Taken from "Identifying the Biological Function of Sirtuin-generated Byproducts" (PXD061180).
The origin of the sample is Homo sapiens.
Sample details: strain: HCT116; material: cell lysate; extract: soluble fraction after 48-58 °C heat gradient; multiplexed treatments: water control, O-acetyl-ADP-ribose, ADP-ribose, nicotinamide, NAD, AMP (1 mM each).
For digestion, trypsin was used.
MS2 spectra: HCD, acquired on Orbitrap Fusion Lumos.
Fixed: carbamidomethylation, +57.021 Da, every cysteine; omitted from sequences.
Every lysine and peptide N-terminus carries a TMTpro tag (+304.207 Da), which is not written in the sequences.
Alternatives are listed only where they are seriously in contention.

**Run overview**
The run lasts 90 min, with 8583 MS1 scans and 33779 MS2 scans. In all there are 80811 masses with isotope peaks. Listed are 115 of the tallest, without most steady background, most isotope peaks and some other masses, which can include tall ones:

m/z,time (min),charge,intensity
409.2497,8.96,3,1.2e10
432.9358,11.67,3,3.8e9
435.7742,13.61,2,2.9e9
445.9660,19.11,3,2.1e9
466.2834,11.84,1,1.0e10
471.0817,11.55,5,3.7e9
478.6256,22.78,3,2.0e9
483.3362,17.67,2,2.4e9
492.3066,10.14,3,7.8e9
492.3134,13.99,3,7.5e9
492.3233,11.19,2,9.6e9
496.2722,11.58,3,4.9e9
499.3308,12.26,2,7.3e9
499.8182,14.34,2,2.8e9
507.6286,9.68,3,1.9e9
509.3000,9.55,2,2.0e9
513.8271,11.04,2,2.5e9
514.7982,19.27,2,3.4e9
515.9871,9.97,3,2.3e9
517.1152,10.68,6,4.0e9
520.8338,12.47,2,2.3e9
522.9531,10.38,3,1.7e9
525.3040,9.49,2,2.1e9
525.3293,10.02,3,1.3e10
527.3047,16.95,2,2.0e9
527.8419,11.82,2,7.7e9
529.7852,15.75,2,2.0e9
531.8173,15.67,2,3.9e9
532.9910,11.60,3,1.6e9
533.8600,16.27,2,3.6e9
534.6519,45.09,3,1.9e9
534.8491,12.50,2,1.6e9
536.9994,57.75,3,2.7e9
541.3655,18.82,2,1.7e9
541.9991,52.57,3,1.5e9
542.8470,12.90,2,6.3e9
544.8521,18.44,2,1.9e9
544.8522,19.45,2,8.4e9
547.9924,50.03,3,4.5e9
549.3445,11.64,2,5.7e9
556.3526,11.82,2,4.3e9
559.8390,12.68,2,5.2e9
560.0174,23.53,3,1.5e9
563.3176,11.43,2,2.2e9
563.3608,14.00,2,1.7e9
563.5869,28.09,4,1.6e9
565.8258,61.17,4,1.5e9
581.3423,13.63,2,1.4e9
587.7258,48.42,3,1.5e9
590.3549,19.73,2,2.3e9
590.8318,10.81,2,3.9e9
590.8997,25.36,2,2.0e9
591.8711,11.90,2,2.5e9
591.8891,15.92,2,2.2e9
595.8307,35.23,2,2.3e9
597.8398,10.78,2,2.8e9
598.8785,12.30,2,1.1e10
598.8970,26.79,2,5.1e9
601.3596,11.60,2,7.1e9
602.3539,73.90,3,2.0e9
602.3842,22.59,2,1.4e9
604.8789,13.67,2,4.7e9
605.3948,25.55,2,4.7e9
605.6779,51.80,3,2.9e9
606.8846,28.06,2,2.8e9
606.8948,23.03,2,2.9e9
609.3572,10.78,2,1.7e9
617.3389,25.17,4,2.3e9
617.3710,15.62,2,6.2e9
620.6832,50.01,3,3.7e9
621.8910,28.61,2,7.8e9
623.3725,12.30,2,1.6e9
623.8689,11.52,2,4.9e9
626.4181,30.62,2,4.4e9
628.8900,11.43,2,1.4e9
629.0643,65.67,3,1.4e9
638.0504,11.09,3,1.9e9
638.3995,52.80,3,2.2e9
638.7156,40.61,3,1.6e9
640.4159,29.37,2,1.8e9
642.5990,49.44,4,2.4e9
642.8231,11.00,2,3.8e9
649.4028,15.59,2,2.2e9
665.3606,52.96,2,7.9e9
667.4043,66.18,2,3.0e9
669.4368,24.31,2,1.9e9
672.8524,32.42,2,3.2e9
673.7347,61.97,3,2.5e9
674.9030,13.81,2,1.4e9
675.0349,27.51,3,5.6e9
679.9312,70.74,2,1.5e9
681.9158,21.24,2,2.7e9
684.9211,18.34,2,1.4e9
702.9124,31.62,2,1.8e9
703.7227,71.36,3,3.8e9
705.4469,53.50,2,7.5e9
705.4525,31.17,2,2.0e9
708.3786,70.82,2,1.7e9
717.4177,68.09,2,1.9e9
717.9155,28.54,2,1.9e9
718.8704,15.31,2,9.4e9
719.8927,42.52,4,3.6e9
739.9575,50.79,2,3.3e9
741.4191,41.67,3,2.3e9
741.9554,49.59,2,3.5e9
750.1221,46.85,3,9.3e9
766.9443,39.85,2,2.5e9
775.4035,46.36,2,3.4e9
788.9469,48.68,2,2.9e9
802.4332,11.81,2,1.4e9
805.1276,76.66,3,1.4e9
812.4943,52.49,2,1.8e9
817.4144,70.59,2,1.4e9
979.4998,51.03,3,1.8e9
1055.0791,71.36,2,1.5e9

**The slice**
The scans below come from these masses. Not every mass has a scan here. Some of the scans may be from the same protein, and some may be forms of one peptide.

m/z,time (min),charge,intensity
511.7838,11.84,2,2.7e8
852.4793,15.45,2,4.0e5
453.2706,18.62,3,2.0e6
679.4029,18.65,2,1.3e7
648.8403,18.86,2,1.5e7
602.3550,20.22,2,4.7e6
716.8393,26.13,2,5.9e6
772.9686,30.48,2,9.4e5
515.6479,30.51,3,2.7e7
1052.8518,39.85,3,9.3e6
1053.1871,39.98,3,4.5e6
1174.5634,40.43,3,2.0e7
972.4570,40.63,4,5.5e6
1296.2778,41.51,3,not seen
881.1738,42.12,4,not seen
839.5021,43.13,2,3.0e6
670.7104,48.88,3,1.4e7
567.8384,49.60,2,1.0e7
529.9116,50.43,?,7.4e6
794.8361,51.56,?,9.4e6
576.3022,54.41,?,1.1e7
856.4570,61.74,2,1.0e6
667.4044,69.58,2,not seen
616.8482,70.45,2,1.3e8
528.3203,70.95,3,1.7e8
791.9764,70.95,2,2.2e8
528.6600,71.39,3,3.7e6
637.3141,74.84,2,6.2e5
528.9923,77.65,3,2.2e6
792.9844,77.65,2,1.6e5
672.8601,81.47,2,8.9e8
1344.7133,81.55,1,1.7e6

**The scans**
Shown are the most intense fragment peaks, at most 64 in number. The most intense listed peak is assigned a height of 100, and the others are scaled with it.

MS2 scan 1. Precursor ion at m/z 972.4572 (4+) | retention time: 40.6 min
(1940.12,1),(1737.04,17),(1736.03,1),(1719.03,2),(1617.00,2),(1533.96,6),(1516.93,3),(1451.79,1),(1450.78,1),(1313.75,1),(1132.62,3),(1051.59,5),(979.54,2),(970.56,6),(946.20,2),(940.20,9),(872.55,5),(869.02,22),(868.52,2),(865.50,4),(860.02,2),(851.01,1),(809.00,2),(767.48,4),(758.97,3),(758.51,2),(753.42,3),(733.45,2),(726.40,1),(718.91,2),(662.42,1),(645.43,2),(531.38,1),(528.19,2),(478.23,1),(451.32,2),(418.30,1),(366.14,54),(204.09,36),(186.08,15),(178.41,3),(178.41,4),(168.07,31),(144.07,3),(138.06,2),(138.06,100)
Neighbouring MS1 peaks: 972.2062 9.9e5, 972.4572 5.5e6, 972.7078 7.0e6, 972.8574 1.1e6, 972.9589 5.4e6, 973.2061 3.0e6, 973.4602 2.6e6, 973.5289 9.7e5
Best match: LLNINPN[Glycan:HexNAc6Hex7]K (probable, 90%)
Source protein: Lysosome-associated membrane glycoprotein 1 (LAMP1, P11279)
Explained peaks: 138.06 = HexNAc fragment, 144.07 = HexNAc fragment, 168.07 = HexNAc-2H2O, 186.08 = HexNAc-H2O, 204.09 = HexNAc, 366.14 = HexHexNAc, 418.30 = b(1)+, 451.32 = y(1)+, 528.19 = Hex2HexNAc, 531.38 = b(2)+, 645.43 = b(3)+, 662.42 = y(3)+, 758.51 = b(4)+, 767.48 = Y0++, 869.02 = Y1++, 872.55 = b(5)+, 970.56 = Y2++, 1051.59 = Y3++, 1132.62 = Y4++, 1533.96 = Y0+, 1737.04 = Y1+, 1940.12 = Y2+

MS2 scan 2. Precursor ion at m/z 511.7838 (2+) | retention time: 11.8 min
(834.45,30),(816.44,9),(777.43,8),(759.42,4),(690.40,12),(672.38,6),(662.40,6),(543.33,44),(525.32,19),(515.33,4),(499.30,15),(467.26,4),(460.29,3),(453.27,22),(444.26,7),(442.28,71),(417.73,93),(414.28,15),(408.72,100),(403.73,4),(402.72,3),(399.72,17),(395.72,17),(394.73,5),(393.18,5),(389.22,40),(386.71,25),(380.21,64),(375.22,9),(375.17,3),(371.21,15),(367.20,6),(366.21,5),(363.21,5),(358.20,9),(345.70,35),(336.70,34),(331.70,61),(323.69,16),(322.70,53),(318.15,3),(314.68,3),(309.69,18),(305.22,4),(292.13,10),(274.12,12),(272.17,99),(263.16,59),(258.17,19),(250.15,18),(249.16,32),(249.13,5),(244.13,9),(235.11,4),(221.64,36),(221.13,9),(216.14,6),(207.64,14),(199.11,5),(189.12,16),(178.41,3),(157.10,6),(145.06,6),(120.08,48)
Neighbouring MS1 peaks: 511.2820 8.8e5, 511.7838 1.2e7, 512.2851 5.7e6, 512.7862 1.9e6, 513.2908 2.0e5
Best match: HTFSGVA (secure, 98%)
Source protein: Alpha-2-HS-glycoprotein (AHSG, P12763, Bos taurus), a common contaminant
Explained peaks: 120.08 = immonium F, 145.06 = SG internal, 157.10 = GV internal, 189.12 = y(2)+, 221.13 = TF-CO internal, 235.11 = FS internal, 244.13 = SGV internal, 249.13 = TF internal, 274.12 = FSG-H2O internal, 292.13 = FSG internal, 305.22 = cleaved tag, 380.21 = b(4)-H2O++, 389.22 = b(4)++, 393.18 = TFSG internal, 408.72 = b(5)-H2O++, 414.28 = a(1)+, 417.73 = b(5)++, 442.28 = b(1)+, 467.26 = b(6)++, 515.33 = a(2)+, 525.32 = b(2)-H2O+, 543.33 = b(2)+, 662.40 = a(3)+, 672.38 = b(3)-H2O+, 690.40 = b(3)+, 759.42 = b(4)-H2O+, 777.43 = b(4)+, 816.44 = b(5)-H2O+, 834.45 = b(5)+

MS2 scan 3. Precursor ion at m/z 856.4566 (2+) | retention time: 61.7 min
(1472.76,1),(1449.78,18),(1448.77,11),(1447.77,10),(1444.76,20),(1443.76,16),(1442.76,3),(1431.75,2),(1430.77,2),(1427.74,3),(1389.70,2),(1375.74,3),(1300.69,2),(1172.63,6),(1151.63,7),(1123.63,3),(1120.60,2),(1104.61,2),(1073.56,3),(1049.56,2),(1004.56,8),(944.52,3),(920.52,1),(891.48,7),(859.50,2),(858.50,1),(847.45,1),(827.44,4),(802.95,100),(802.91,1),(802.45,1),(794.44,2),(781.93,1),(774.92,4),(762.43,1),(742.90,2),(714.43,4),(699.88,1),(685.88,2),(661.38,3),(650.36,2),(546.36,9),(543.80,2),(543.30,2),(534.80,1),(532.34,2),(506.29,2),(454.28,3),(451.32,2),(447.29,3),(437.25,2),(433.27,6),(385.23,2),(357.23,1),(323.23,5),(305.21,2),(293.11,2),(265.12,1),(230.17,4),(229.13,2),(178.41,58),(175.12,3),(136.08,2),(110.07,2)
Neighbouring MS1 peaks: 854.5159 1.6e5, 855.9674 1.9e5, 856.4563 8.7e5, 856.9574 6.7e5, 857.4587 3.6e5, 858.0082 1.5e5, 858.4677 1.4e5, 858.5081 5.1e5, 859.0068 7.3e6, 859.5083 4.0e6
Best match: no peptide assigned

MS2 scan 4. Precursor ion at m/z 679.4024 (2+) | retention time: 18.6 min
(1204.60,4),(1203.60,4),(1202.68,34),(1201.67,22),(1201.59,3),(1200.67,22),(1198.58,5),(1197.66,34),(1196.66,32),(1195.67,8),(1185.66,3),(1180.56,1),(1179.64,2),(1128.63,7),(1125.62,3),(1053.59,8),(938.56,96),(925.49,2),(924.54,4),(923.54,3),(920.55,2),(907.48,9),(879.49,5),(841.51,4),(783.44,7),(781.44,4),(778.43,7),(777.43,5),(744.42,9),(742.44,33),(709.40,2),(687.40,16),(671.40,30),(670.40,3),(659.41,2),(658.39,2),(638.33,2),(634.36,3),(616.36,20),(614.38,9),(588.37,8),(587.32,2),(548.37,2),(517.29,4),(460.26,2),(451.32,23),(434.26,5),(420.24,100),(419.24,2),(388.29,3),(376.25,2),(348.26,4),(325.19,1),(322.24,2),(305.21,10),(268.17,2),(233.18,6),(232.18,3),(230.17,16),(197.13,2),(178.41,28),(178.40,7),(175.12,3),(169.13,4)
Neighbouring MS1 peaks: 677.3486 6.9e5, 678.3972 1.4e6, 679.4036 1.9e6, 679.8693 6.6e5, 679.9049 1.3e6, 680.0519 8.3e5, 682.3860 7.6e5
Best match: DPVAGYK (secure, 99%)
Source protein: Alpha-2-HS-glycoprotein (AHSG, P12763, Bos taurus), a common contaminant
Explained peaks: 169.13 = PV-CO internal, 197.13 = PV internal, 268.17 = PVA internal, 305.21 = cleaved tag, 325.19 = PVAG internal, 420.24 = b(1)+, 451.32 = y(1)+, 517.29 = b(2)+, 588.37 = a(3)+, 614.38 = y(2)+, 616.36 = b(3)+, 659.41 = a(4)+, 670.40 = prec-H2O++, 671.40 = y(3)+, 687.40 = b(4)+, 742.44 = y(4)+, 744.42 = b(5)+, 841.51 = y(5)+, 879.49 = a(6)+, 907.48 = b(6)+, 938.56 = y(6)+

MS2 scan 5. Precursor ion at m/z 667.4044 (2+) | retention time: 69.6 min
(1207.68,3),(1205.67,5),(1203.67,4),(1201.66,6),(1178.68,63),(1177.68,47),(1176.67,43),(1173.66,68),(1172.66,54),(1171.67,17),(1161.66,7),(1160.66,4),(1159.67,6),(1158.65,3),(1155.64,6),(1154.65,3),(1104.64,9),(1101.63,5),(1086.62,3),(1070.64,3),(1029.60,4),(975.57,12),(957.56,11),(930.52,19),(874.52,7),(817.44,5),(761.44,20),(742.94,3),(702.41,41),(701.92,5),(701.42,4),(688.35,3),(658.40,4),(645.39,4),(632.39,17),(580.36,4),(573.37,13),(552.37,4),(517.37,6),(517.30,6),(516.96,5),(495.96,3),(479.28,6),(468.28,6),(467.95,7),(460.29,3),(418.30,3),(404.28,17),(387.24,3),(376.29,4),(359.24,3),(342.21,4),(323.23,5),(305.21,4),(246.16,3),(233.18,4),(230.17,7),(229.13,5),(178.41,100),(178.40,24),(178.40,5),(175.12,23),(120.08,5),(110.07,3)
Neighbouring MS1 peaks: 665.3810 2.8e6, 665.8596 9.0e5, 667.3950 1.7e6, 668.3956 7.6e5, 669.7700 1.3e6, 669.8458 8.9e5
Best match: VLDELTLAR (secure, 99%)
Source protein: Keratin, type I cytoskeletal 19 (KRT19, P08727) (or a close relative)
Explained peaks: 175.12 = y(1)+, 229.13 = y(2)-NH3+, 246.16 = y(2)+, 305.21 = cleaved tag, 342.21 = y(3)-NH3+, 359.24 = y(3)+, 376.29 = a(1)+, 404.28 = b(1)+, 460.29 = y(4)+, 517.37 = b(2)+, 573.37 = y(5)+, 632.39 = b(3)+, 658.40 = prec-H2O++, 702.41 = y(6)+, 761.44 = b(4)+, 817.44 = y(7)+, 874.52 = b(5)+, 930.52 = y(8)+, 957.56 = b(6)-H2O+, 975.57 = b(6)+, 1070.64 = b(7)-H2O+

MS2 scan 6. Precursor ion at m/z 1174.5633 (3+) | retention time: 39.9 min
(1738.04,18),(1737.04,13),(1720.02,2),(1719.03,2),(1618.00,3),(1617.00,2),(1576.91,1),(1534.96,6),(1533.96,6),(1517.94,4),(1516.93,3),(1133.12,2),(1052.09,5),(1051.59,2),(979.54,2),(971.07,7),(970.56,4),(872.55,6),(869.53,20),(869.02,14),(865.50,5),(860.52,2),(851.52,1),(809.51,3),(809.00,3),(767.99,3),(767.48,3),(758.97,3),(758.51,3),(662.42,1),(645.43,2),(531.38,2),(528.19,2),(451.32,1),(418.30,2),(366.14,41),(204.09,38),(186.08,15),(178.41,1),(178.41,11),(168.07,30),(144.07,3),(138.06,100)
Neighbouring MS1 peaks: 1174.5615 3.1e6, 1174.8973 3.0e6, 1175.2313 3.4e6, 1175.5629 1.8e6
Best match: LLNINPN[Glycan:HexNAc5Hex6]K (probable, 90%)
Source protein: Lysosome-associated membrane glycoprotein 1 (LAMP1, P11279)
Explained peaks: 138.06 = HexNAc fragment, 144.07 = HexNAc fragment, 168.07 = HexNAc-2H2O, 186.08 = HexNAc-H2O, 204.09 = HexNAc, 366.14 = HexHexNAc, 418.30 = b(1)+, 451.32 = y(1)+, 528.19 = Hex2HexNAc, 531.38 = b(2)+, 645.43 = b(3)+, 662.42 = y(3)+, 758.51 = b(4)+, 767.48 = Y0++, 767.99 = Y0++ iso1, 869.02 = Y1++, 869.53 = Y1++ iso1, 872.55 = b(5)+, 970.56 = Y2++, 971.07 = Y2++ iso1, 1051.59 = Y3++, 1052.09 = Y3++ iso1, 1533.96 = Y0+, 1534.96 = Y0+ iso1, 1737.04 = Y1+, 1738.04 = Y1+ iso1

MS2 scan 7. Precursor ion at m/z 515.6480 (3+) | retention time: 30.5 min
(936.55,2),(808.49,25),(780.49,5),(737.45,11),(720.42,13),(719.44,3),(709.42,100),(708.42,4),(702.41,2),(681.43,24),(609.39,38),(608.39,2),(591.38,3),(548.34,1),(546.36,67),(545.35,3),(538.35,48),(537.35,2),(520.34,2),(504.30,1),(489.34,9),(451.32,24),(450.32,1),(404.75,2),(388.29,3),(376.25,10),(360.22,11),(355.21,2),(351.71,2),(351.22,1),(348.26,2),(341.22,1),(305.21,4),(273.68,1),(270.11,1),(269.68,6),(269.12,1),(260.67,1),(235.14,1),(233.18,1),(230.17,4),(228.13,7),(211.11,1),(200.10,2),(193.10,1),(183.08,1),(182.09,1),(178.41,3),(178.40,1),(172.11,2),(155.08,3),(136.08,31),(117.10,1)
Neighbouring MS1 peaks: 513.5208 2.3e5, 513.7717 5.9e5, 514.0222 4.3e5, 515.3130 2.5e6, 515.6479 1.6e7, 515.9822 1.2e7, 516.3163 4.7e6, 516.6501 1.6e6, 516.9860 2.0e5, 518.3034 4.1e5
Best match: ALGYVQASK (secure, 99%)
Source protein: NudC domain-containing protein 1 (NUDCD1, Q96RS6)
Explained peaks: 136.08 = immonium Y, 172.11 = QA-CO internal, 200.10 = QA internal, 228.13 = VQ internal, 260.67 = y(2)-H2O++, 269.68 = y(2)++, 305.21 = cleaved tag, 348.26 = a(1)+, 360.22 = y(4)-H2O++, 376.25 = b(1)+, 451.32 = y(1)+, 489.34 = b(2)+, 520.34 = y(2)-H2O+, 538.35 = y(2)+, 546.36 = b(3)+, 591.38 = y(3)-H2O+, 609.39 = y(3)+, 681.43 = a(4)+, 709.42 = b(4)+, 719.44 = y(4)-H2O+, 720.42 = y(4)-NH3+, 737.45 = y(4)+, 780.49 = a(5)+, 808.49 = b(5)+, 936.55 = b(6)+

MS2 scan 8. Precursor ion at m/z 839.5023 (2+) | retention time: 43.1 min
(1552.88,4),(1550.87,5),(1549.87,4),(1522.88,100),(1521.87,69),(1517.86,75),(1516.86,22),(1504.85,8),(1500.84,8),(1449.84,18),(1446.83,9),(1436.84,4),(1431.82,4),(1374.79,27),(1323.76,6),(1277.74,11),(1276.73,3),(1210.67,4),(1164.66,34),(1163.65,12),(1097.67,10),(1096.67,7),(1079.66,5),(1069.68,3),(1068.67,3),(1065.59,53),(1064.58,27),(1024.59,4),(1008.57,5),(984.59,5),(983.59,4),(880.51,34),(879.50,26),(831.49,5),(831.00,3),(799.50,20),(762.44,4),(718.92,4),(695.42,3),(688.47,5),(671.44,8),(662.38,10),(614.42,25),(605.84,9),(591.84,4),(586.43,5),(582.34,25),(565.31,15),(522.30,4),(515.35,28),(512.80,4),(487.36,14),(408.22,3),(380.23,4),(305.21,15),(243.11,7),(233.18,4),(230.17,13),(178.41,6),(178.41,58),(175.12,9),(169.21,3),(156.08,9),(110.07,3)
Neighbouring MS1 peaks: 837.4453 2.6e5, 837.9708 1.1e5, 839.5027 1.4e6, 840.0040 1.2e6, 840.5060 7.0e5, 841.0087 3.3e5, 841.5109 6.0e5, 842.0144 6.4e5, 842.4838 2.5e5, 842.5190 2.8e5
Best match: PIVGQPSIPGGPVR (secure, 99%)
Source protein: Alpha-2-HS-glycoprotein (AHSG, P12763, Bos taurus), a common contaminant
Explained peaks: 175.12 = y(1)+, 305.21 = cleaved tag, 408.22 = PGGPV internal, 487.36 = a(2)+, 515.35 = b(2)+, 565.31 = y(6)-NH3+, 582.34 = y(6)+, 586.43 = a(3)+, 614.42 = b(3)+, 671.44 = b(4)+, 695.42 = y(7)+, 799.50 = b(5)+, 831.00 = prec-NH3++, 831.49 = prec-NH3++ iso1, 879.50 = y(9)+, 983.59 = b(7)+, 984.59 = b(7)+ iso1, 1064.58 = y(11)+, 1068.67 = a(8)+, 1069.68 = a(8)+ iso1, 1096.67 = b(8)+, 1163.65 = y(12)+, 1276.73 = y(13)+

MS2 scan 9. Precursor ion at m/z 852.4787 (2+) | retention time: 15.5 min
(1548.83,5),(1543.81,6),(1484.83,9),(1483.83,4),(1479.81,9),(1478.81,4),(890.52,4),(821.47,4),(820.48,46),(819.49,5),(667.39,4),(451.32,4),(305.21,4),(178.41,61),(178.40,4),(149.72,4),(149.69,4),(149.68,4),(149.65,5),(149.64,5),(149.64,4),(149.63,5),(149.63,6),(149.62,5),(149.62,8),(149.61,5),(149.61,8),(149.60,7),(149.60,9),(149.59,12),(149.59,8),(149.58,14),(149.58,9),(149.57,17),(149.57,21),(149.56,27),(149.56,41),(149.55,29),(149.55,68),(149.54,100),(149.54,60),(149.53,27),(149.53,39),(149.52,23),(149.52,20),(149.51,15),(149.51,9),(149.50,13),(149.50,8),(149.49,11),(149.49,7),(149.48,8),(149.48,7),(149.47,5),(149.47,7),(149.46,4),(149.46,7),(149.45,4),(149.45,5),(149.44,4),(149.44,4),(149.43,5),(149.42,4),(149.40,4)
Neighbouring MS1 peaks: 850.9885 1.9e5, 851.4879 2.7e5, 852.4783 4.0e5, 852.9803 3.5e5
Best match: AGTATLAM[Oxidation]SEK (probable, 90%)
Source protein: VPS35 endosomal protein-sorting factor-like (VPS35L, Q7Z3J2)
Explained peaks: 305.21 = cleaved tag, 451.32 = y(1)+, 667.39 = y(3)+, 819.49 = b(6)+, 820.48 = prec-CH4SO++, 821.47 = y(5)-CH4SO+, 890.52 = b(7)+

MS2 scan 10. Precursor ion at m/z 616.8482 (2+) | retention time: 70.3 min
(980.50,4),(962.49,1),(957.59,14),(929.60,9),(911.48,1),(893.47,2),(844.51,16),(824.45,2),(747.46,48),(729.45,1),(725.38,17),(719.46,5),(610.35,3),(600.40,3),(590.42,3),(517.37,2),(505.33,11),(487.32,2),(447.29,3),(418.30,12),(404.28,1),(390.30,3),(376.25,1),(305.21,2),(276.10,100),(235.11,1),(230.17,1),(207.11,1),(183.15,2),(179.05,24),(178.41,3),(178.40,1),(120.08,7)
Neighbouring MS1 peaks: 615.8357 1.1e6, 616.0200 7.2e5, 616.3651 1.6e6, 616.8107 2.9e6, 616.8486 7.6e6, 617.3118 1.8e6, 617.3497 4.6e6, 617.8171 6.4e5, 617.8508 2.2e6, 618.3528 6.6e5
Best match: LSLEPLPC (secure, 99%)
Source protein: NudC domain-containing protein 1 (NUDCD1, Q96RS6)
Explained peaks: 179.05 = y(1)+, 276.10 = y(2)+, 305.21 = cleaved tag, 390.30 = a(1)+, 418.30 = b(1)+, 487.32 = b(2)-H2O+, 505.33 = b(2)+, 590.42 = a(3)+, 600.40 = b(3)-H2O+, 719.46 = a(4)+, 729.45 = b(4)-H2O+, 747.46 = b(4)+, 844.51 = b(5)+, 929.60 = a(6)+, 957.59 = b(6)+

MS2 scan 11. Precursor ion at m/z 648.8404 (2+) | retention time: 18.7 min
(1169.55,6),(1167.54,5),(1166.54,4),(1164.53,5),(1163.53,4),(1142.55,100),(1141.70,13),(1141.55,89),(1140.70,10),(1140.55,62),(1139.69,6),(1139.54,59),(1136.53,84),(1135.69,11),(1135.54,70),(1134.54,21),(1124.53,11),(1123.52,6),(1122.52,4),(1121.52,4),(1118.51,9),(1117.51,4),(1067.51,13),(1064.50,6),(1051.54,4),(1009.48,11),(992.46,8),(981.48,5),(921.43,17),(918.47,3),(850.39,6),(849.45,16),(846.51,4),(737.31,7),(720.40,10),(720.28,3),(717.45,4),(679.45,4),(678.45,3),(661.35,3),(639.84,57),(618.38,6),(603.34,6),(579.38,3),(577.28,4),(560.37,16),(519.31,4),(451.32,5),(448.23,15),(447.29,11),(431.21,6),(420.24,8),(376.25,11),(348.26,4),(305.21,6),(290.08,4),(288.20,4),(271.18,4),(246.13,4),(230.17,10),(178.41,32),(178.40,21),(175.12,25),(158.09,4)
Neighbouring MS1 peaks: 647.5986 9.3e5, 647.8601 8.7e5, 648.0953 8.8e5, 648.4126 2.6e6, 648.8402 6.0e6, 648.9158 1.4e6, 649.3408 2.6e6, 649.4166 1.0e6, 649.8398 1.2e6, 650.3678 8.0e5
Best match: AALCECLR (secure, 99%)
Source protein: NudC domain-containing protein 1 (NUDCD1, Q96RS6)
Explained peaks: 158.09 = y(1)-NH3+, 175.12 = y(1)+, 271.18 = y(2)-NH3+, 288.20 = y(2)+, 305.21 = cleaved tag, 348.26 = a(1)+, 376.25 = b(1)+, 431.21 = y(3)-NH3+, 447.29 = b(2)+, 448.23 = y(3)+, 560.37 = b(3)+, 577.28 = y(4)+, 720.28 = y(5)-NH3+, 720.40 = b(4)+, 737.31 = y(5)+, 849.45 = b(5)+, 850.39 = y(6)+, 921.43 = y(7)+, 981.48 = a(6)+, 1009.48 = b(6)+

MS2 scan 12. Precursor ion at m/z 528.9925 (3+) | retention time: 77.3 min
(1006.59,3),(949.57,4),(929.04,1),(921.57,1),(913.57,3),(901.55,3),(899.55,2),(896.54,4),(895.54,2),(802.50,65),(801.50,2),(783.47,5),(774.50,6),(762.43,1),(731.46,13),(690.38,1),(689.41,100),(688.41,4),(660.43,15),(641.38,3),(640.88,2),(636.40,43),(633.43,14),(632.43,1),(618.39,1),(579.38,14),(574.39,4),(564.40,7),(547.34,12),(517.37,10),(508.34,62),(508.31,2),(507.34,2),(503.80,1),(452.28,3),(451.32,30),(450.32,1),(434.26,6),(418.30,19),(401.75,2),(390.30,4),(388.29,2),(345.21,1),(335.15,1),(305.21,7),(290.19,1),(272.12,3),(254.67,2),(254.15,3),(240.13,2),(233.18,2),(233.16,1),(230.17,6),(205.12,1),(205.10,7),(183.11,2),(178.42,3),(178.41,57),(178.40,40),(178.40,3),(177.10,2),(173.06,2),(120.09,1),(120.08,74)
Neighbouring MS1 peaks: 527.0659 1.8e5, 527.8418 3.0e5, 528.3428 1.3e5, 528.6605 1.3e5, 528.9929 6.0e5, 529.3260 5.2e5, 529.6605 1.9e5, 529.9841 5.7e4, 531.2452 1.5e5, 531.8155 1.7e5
Best match: IVGDLFGAGK (secure, 99%)
Source protein: Methionine synthase (MTR, Q99707)
Explained peaks: 120.08 = immonium F, 173.06 = GD internal, 177.10 = FG-CO internal, 205.10 = FG internal, 254.67 = y(2)++, 272.12 = VGD internal, 290.19 = y(3)++, 305.21 = cleaved tag, 390.30 = a(1)+, 418.30 = b(1)+, 451.32 = y(1)+, 508.34 = y(2)+, 517.37 = b(2)+, 574.39 = b(3)+, 579.38 = y(3)+, 618.39 = y(4)-H2O+, 636.40 = y(4)+, 689.41 = b(4)+, 774.50 = a(5)+, 783.47 = y(5)+, 802.50 = b(5)+, 921.57 = a(6)+, 949.57 = b(6)+, 1006.59 = b(7)+

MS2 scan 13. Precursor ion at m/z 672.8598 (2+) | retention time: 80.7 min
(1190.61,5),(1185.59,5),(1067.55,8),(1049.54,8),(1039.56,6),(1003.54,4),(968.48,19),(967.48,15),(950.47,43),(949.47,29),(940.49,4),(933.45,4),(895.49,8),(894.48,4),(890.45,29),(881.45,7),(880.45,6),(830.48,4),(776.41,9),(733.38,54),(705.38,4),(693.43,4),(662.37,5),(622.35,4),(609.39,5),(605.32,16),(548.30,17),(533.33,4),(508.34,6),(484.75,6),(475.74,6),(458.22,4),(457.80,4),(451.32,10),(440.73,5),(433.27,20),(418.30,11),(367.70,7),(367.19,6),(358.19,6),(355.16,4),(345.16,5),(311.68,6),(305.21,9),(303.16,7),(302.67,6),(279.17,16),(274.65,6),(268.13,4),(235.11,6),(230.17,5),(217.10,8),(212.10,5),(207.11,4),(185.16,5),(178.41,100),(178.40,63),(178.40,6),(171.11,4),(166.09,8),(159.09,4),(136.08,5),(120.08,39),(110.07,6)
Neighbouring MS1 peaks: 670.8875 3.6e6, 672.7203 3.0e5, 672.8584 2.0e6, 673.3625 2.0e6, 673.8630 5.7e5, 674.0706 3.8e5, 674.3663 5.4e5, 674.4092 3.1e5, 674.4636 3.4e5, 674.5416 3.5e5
Best match: QDGQFSVLF (secure, 99%)
Source protein: Alpha-2-HS-glycoprotein (AHSG, P12763, Bos taurus), a common contaminant
Explained peaks: 120.08 = immonium F, 166.09 = y(1)+, 279.17 = y(2)+, 305.21 = cleaved tag, 433.27 = b(1)+, 548.30 = b(2)+, 605.32 = b(3)+, 705.38 = a(4)+, 733.38 = b(4)+, 880.45 = b(5)+, 881.45 = b(5)+ iso1, 949.47 = b(6)-H2O+, 967.48 = b(6)+

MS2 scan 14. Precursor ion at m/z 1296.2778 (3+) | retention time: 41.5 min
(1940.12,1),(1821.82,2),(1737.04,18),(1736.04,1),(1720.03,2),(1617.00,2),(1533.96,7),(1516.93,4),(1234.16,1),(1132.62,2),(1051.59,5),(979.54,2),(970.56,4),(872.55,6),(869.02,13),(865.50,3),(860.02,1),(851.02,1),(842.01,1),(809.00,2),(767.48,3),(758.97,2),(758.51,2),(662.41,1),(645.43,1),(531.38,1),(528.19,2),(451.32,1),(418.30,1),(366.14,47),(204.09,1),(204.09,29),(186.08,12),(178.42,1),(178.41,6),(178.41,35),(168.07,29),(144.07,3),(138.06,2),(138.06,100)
Best match: LLNINPN[Glycan:HexNAc6Hex7]K (probable, 90%)
Source protein: Lysosome-associated membrane glycoprotein 1 (LAMP1, P11279)
Explained peaks: 138.06 = HexNAc fragment, 144.07 = HexNAc fragment, 168.07 = HexNAc-2H2O, 186.08 = HexNAc-H2O, 204.09 = HexNAc, 366.14 = HexHexNAc, 418.30 = b(1)+, 451.32 = y(1)+, 528.19 = Hex2HexNAc, 531.38 = b(2)+, 645.43 = b(3)+, 662.41 = y(3)+, 758.51 = b(4)+, 767.48 = Y0++, 869.02 = Y1++, 872.55 = b(5)+, 970.56 = Y2++, 1051.59 = Y3++, 1132.62 = Y4++, 1533.96 = Y0+, 1737.04 = Y1+, 1940.12 = Y2+

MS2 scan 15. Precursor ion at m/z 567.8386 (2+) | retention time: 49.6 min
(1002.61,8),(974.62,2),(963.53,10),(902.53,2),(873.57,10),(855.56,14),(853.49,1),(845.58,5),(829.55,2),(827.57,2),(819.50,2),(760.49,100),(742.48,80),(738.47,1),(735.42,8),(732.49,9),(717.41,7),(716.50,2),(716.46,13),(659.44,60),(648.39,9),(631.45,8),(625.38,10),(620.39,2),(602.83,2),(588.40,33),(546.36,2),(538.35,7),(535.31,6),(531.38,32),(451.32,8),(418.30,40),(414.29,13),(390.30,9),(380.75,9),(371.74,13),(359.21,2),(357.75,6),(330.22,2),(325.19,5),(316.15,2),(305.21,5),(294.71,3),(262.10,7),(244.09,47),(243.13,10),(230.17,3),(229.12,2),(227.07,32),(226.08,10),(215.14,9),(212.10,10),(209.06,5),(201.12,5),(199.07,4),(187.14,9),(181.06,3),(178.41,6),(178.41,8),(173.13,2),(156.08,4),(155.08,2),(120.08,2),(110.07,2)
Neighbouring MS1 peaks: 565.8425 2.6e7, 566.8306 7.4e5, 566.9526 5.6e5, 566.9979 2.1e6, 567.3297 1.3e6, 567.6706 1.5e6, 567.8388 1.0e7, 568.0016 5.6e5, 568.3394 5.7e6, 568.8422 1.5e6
Best match: ILGATIEN (secure, 98%)
Source protein: Keratin, type I cytoskeletal 19 (KRT19, P08727) (or a close relative)
Explained peaks: 187.14 = TI-CO internal, 215.14 = TI internal, 243.13 = IE internal, 244.09 = y(2)-H2O+, 262.10 = y(2)+, 305.21 = cleaved tag, 390.30 = a(1)+, 418.30 = b(1)+, 531.38 = b(2)+, 588.40 = b(3)+, 631.45 = a(4)+, 659.44 = b(4)+, 732.49 = a(5)+, 742.48 = b(5)-H2O+, 760.49 = b(5)+, 845.58 = a(6)+, 855.56 = b(6)-H2O+, 873.57 = b(6)+, 974.62 = a(7)+, 1002.61 = b(7)+

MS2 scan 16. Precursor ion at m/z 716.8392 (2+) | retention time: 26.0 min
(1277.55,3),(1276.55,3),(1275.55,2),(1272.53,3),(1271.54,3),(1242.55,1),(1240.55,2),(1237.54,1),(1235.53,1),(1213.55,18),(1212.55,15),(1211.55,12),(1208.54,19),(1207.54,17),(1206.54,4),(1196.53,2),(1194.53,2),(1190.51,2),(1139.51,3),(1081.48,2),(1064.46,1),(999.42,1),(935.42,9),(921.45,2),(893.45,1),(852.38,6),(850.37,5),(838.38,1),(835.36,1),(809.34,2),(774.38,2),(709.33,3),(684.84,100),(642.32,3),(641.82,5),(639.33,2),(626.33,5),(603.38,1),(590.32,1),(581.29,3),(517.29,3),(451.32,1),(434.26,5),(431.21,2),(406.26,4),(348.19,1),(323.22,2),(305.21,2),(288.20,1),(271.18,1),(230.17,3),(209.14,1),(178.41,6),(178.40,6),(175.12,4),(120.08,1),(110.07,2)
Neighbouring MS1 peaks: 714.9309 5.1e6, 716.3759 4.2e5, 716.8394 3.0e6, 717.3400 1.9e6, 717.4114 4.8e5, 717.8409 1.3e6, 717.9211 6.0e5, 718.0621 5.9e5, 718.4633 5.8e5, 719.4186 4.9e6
Best match: EM[Oxidation]PCFCLR (probable, 90%)
Source protein: NudC domain-containing protein 1 (NUDCD1, Q96RS6)
Explained peaks: 120.08 = immonium F, 175.12 = y(1)+, 271.18 = y(2)-NH3+, 288.20 = y(2)+, 305.21 = cleaved tag, 406.26 = a(1)+, 431.21 = y(3)-NH3+, 434.26 = b(1)+, 517.29 = b(2)-CH4SO+, 581.29 = b(2)+, 684.84 = prec-CH4SO++, 774.38 = b(4)-CH4SO+, 835.36 = y(6)-NH3+, 838.38 = b(4)+, 852.38 = y(6)+, 921.45 = b(5)-CH4SO+, 935.42 = y(7)-CH4SO+, 999.42 = y(7)+, 1081.48 = b(6)-CH4SO+, 1240.55 = b(7)-H2O+

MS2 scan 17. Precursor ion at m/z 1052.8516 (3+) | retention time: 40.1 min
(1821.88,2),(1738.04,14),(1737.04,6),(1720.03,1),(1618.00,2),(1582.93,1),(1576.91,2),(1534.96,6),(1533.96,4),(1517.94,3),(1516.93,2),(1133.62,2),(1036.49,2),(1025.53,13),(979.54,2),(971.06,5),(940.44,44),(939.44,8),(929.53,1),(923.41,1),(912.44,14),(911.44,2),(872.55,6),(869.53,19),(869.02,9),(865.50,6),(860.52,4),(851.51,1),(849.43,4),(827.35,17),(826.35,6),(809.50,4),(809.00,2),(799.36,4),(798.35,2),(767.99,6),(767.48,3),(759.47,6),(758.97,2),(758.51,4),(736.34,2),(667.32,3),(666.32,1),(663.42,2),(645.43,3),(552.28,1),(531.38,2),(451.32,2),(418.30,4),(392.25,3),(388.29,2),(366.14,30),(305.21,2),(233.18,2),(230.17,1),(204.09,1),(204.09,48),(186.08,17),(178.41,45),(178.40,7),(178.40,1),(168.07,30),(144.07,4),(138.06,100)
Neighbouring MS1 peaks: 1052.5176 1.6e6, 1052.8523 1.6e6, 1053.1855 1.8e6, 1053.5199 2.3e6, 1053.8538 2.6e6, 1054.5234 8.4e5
Best match: LLNINPN[Glycan:HexNAc4Hex5]K (probable, 90%)
Source protein: Lysosome-associated membrane glycoprotein 1 (LAMP1, P11279)
Explained peaks: 138.06 = HexNAc fragment, 144.07 = HexNAc fragment, 168.07 = HexNAc-2H2O, 186.08 = HexNAc-H2O, 204.09 = HexNAc, 305.21 = cleaved tag, 366.14 = HexHexNAc, 418.30 = b(1)+, 451.32 = y(1)+, 531.38 = b(2)+, 645.43 = b(3)+, 758.51 = b(4)+, 767.48 = Y0++, 869.02 = Y1++, 872.55 = b(5)+, 1533.96 = Y0+, 1534.96 = Y0+ iso1, 1737.04 = Y1+

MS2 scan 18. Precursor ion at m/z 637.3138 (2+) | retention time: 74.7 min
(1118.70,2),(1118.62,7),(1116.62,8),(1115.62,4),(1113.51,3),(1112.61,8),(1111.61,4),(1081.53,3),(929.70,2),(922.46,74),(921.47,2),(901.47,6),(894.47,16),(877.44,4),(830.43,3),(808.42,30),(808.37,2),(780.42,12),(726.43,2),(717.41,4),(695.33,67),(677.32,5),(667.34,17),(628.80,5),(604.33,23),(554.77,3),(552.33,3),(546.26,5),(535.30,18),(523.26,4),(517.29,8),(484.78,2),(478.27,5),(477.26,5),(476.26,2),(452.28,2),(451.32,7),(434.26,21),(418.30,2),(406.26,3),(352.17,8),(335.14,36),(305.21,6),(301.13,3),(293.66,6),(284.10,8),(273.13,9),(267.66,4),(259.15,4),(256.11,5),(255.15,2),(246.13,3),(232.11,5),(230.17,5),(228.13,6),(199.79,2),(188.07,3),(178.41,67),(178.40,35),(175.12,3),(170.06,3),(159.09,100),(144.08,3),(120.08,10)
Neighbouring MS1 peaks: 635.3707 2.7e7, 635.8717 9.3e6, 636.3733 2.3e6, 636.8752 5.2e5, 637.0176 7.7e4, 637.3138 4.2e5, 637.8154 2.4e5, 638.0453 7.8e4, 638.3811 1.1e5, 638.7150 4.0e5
Best match: ETCLNWF (probable, 90%)
Source protein: VPS35 endosomal protein-sorting factor-like (VPS35L, Q7Z3J2)
Explained peaks: 120.08 = immonium F, 159.09 = immonium W, 228.13 = LN internal, 273.13 = NW-CO internal, 301.13 = NW internal, 305.21 = cleaved tag, 352.17 = y(2)+, 406.26 = a(1)+, 434.26 = b(1)+, 517.29 = b(2)-H2O+, 535.30 = b(2)+, 628.80 = prec-NH3++, 667.34 = a(3)+, 677.32 = b(3)-H2O+, 695.33 = b(3)+, 780.42 = a(4)+, 808.42 = b(4)+, 894.47 = a(5)+, 922.46 = b(5)+

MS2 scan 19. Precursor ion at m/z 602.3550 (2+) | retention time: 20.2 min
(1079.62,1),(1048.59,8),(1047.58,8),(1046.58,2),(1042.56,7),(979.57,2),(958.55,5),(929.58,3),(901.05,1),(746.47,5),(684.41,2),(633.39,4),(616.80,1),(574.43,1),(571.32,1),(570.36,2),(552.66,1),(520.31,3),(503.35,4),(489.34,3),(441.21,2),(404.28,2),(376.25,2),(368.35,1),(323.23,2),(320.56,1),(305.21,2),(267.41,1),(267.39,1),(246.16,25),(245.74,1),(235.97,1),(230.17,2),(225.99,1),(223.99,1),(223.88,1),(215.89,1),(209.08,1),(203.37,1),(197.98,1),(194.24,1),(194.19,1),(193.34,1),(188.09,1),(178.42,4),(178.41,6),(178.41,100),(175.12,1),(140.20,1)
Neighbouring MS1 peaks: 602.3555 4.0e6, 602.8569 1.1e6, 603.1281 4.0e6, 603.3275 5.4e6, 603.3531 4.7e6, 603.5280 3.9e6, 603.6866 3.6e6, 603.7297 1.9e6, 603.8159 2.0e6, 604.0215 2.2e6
Best match: NTILPDAR (secure, 98%)
Source protein: Lysosome-associated membrane glycoprotein 1 (LAMP1, P11279)
Explained peaks: 175.12 = y(1)+, 246.16 = y(2)+, 305.21 = cleaved tag, 441.21 = y(4)-NH3+, 520.31 = b(2)+, 571.32 = y(5)+, 633.39 = b(3)+, 684.41 = y(6)+, 746.47 = b(4)+, 958.55 = b(6)+

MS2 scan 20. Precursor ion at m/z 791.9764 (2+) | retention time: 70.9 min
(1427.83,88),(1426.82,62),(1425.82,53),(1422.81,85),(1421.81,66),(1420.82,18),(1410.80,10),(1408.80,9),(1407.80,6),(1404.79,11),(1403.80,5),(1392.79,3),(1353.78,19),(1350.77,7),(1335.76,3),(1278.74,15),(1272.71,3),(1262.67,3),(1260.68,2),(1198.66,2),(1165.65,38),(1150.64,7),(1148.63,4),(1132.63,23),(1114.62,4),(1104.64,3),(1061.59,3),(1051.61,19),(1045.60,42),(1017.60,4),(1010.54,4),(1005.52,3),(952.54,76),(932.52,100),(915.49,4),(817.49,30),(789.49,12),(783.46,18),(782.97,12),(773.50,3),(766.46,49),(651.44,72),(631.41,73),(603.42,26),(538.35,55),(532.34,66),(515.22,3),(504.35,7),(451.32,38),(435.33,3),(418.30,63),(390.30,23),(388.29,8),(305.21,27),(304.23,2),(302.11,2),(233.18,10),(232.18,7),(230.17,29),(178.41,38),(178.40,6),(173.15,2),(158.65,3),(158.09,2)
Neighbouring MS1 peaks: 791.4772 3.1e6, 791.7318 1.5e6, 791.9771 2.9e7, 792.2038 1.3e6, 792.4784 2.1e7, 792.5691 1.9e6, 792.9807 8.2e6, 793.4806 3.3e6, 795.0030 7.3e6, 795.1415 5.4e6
Best match: LNVWDLSK (secure, 99%)
Source protein: Histone-binding protein RBBP4 (RBBP4, Q09028) (or a close relative)
Explained peaks: 302.11 = WD internal, 305.21 = cleaved tag, 390.30 = a(1)+, 418.30 = b(1)+, 451.32 = y(1)+, 504.35 = a(2)+, 515.22 = NVWD internal, 532.34 = b(2)+, 538.35 = y(2)+, 603.42 = a(3)+, 631.41 = b(3)+, 651.44 = y(3)+, 766.46 = y(4)+, 782.97 = prec-H2O++, 783.46 = prec-NH3++, 789.49 = a(4)+, 817.49 = b(4)+, 915.49 = b(5)-NH3+, 932.52 = b(5)+, 952.54 = y(5)+, 1017.60 = a(6)+, 1045.60 = b(6)+, 1051.61 = y(6)+, 1104.64 = a(7)+, 1114.62 = b(7)-H2O+, 1132.63 = b(7)+, 1148.63 = y(7)-NH3+, 1165.65 = y(7)+

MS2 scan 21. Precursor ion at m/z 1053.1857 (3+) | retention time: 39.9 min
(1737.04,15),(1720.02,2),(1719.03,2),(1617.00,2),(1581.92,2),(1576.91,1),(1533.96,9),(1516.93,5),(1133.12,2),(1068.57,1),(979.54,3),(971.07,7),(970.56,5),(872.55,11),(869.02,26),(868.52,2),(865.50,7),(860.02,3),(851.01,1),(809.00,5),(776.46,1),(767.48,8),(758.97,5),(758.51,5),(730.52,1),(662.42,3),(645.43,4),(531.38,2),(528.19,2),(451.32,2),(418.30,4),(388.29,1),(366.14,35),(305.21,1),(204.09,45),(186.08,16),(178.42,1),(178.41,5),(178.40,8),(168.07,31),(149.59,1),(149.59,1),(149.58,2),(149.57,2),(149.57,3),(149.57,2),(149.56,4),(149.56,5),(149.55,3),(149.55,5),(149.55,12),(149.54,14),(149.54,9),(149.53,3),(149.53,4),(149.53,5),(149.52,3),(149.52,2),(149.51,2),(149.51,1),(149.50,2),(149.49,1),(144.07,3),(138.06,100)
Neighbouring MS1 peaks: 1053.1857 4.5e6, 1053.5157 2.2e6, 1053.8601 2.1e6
Best match: LLNINPN[Glycan:HexNAc4Hex5]K selected as M+1 (probable, 90%)
Source protein: Lysosome-associated membrane glycoprotein 1 (LAMP1, P11279)
Explained peaks: 138.06 = HexNAc fragment, 144.07 = HexNAc fragment, 168.07 = HexNAc-2H2O, 186.08 = HexNAc-H2O, 204.09 = HexNAc, 305.21 = cleaved tag, 366.14 = HexHexNAc, 418.30 = b(1)+, 451.32 = y(1)+, 528.19 = Hex2HexNAc, 531.38 = b(2)+, 645.43 = b(3)+, 662.42 = y(3)+, 730.52 = a(4)+, 758.51 = b(4)+, 767.48 = Y0++, 776.46 = y(4)+, 869.02 = Y1++, 872.55 = b(5)+, 970.56 = Y2++, 971.07 = Y2++ iso1, 1533.96 = Y0+, 1737.04 = Y1+

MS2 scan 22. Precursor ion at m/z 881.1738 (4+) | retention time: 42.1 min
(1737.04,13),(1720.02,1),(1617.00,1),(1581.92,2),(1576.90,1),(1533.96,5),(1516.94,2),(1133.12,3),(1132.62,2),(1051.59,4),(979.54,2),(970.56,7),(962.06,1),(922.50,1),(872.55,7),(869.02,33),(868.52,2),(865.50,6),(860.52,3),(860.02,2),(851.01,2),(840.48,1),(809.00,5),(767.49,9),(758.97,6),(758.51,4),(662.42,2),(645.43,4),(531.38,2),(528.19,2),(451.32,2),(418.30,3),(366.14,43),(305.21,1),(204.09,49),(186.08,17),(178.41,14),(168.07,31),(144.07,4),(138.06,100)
Best match: LLNINPN[Glycan:HexNAc5Hex6]K (probable, 90%)
Source protein: Lysosome-associated membrane glycoprotein 1 (LAMP1, P11279)
Explained peaks: 138.06 = HexNAc fragment, 144.07 = HexNAc fragment, 168.07 = HexNAc-2H2O, 186.08 = HexNAc-H2O, 204.09 = HexNAc, 305.21 = cleaved tag, 366.14 = HexHexNAc, 418.30 = b(1)+, 451.32 = y(1)+, 528.19 = Hex2HexNAc, 531.38 = b(2)+, 645.43 = b(3)+, 662.42 = y(3)+, 758.51 = b(4)+, 767.49 = Y0++, 869.02 = Y1++, 872.55 = b(5)+, 970.56 = Y2++, 1051.59 = Y3++, 1132.62 = Y4++, 1133.12 = Y4++ iso1, 1533.96 = Y0+, 1737.04 = Y1+

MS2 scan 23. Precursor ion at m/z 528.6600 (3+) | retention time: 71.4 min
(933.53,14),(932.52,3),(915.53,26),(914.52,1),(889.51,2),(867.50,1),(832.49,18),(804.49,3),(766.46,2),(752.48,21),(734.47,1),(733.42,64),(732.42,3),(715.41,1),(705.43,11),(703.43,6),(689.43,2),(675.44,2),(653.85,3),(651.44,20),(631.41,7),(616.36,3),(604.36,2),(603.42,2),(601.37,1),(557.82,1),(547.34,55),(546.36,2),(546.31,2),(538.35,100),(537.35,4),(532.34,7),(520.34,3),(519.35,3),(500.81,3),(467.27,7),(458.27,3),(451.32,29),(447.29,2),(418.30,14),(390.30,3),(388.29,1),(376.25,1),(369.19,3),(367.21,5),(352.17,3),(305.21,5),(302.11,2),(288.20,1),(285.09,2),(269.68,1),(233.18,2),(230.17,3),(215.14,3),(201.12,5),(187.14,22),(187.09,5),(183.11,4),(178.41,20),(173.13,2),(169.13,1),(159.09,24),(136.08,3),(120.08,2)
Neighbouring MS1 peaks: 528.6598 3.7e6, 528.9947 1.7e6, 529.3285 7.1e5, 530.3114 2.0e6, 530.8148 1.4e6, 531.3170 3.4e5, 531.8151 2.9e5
Best match: LEWVTISK (secure, 99%)
Source protein: NudC domain-containing protein 1 (NUDCD1, Q96RS6)
Explained peaks: 159.09 = immonium W, 173.13 = VT-CO internal, 183.11 = VT-H2O internal, 187.14 = TI-CO internal, 201.12 = VT internal, 215.14 = TI internal, 269.68 = y(2)++, 305.21 = cleaved tag, 390.30 = a(1)+, 418.30 = b(1)+, 451.32 = y(1)+, 519.35 = a(2)+, 520.34 = y(2)-H2O+, 538.35 = y(2)+, 547.34 = b(2)+, 651.44 = y(3)+, 705.43 = a(3)+, 715.41 = b(3)-H2O+, 733.42 = b(3)+, 734.47 = y(4)-H2O+, 752.48 = y(4)+, 804.49 = a(4)+, 832.49 = b(4)+, 915.53 = b(5)-H2O+, 933.53 = b(5)+

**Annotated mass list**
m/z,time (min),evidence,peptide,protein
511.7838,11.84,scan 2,HTFSGVA,"AHSG of Bos taurus, a contaminant"
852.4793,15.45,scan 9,AGTATLAM[Oxidation]SEK,VPS35L
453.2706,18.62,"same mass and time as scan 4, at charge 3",DPVAGYK,"AHSG of Bos taurus, a contaminant"
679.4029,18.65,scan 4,DPVAGYK,"AHSG of Bos taurus, a contaminant"
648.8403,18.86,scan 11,AALCECLR,NUDCD1
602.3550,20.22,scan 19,NTILPDAR,LAMP1
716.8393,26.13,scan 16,EM[Oxidation]PCFCLR,NUDCD1
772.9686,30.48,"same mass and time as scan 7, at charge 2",ALGYVQASK,NUDCD1
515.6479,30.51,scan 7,ALGYVQASK,NUDCD1
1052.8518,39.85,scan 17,LLNINPN[Glycan:HexNAc4Hex5]K,LAMP1
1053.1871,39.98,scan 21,LLNINPN[Glycan:HexNAc4Hex5]K selected as M+1,LAMP1
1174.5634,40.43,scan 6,LLNINPN[Glycan:HexNAc5Hex6]K,LAMP1
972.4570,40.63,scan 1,LLNINPN[Glycan:HexNAc6Hex7]K,LAMP1
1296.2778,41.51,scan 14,LLNINPN[Glycan:HexNAc6Hex7]K,LAMP1
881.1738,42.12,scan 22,LLNINPN[Glycan:HexNAc5Hex6]K,LAMP1
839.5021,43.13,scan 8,PIVGQPSIPGGPVR,"AHSG of Bos taurus, a contaminant"
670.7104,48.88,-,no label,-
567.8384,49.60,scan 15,ILGATIEN,KRT19 (or a close relative)
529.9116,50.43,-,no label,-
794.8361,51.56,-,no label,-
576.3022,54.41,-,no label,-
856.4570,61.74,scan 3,no label,-
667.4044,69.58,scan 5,VLDELTLAR,KRT19 (or a close relative)
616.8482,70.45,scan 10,LSLEPLPC,NUDCD1
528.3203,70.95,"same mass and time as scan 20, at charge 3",LNVWDLSK,RBBP4 (or a close relative)
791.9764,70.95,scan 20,LNVWDLSK,RBBP4 (or a close relative)
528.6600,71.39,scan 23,LEWVTISK,NUDCD1
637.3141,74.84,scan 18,ETCLNWF,VPS35L
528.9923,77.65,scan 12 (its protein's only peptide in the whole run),IVGDLFGAGK,MTR (rests on one peptide)
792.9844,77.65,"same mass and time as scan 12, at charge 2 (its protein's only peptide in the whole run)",IVGDLFGAGK,MTR (rests on one peptide)
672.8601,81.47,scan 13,QDGQFSVLF,"AHSG of Bos taurus, a contaminant"
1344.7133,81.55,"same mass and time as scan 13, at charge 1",QDGQFSVLF,"AHSG of Bos taurus, a contaminant"

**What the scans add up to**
- Scans 1, 6, 14, 17, 19, 21 and 22: 2 peptides of Lysosome-associated membrane glycoprotein 1 (LAMP1, P11279). These scans cover residues 255-262 and 307-314 of its 417 residues.
- Scans 2, 4, 8 and 13: 4 peptides of Alpha-2-HS-glycoprotein (AHSG, P12763, Bos taurus), a common contaminant. These scans cover residues 22-28, 121-129, 313-319 and 335-348 of its 359 residues.
- Scans 5 and 15: 2 peptides of Keratin, type I cytoskeletal 19 (KRT19, P08727). These scans cover residues 141-148 and 189-197 of its 400 residues. Each could also come from a close relative.
- Scans 7, 10, 11, 16 and 23: 5 peptides of NudC domain-containing protein 1 (NUDCD1, Q96RS6). These scans cover residues 25-32, 203-210, 451-458, 485-493 and 508-515 of its 583 residues.
- Scans 9 and 18: 2 peptides of VPS35 endosomal protein-sorting factor-like (VPS35L, Q7Z3J2). These scans cover residues 147-157 and 275-281 of its 963 residues.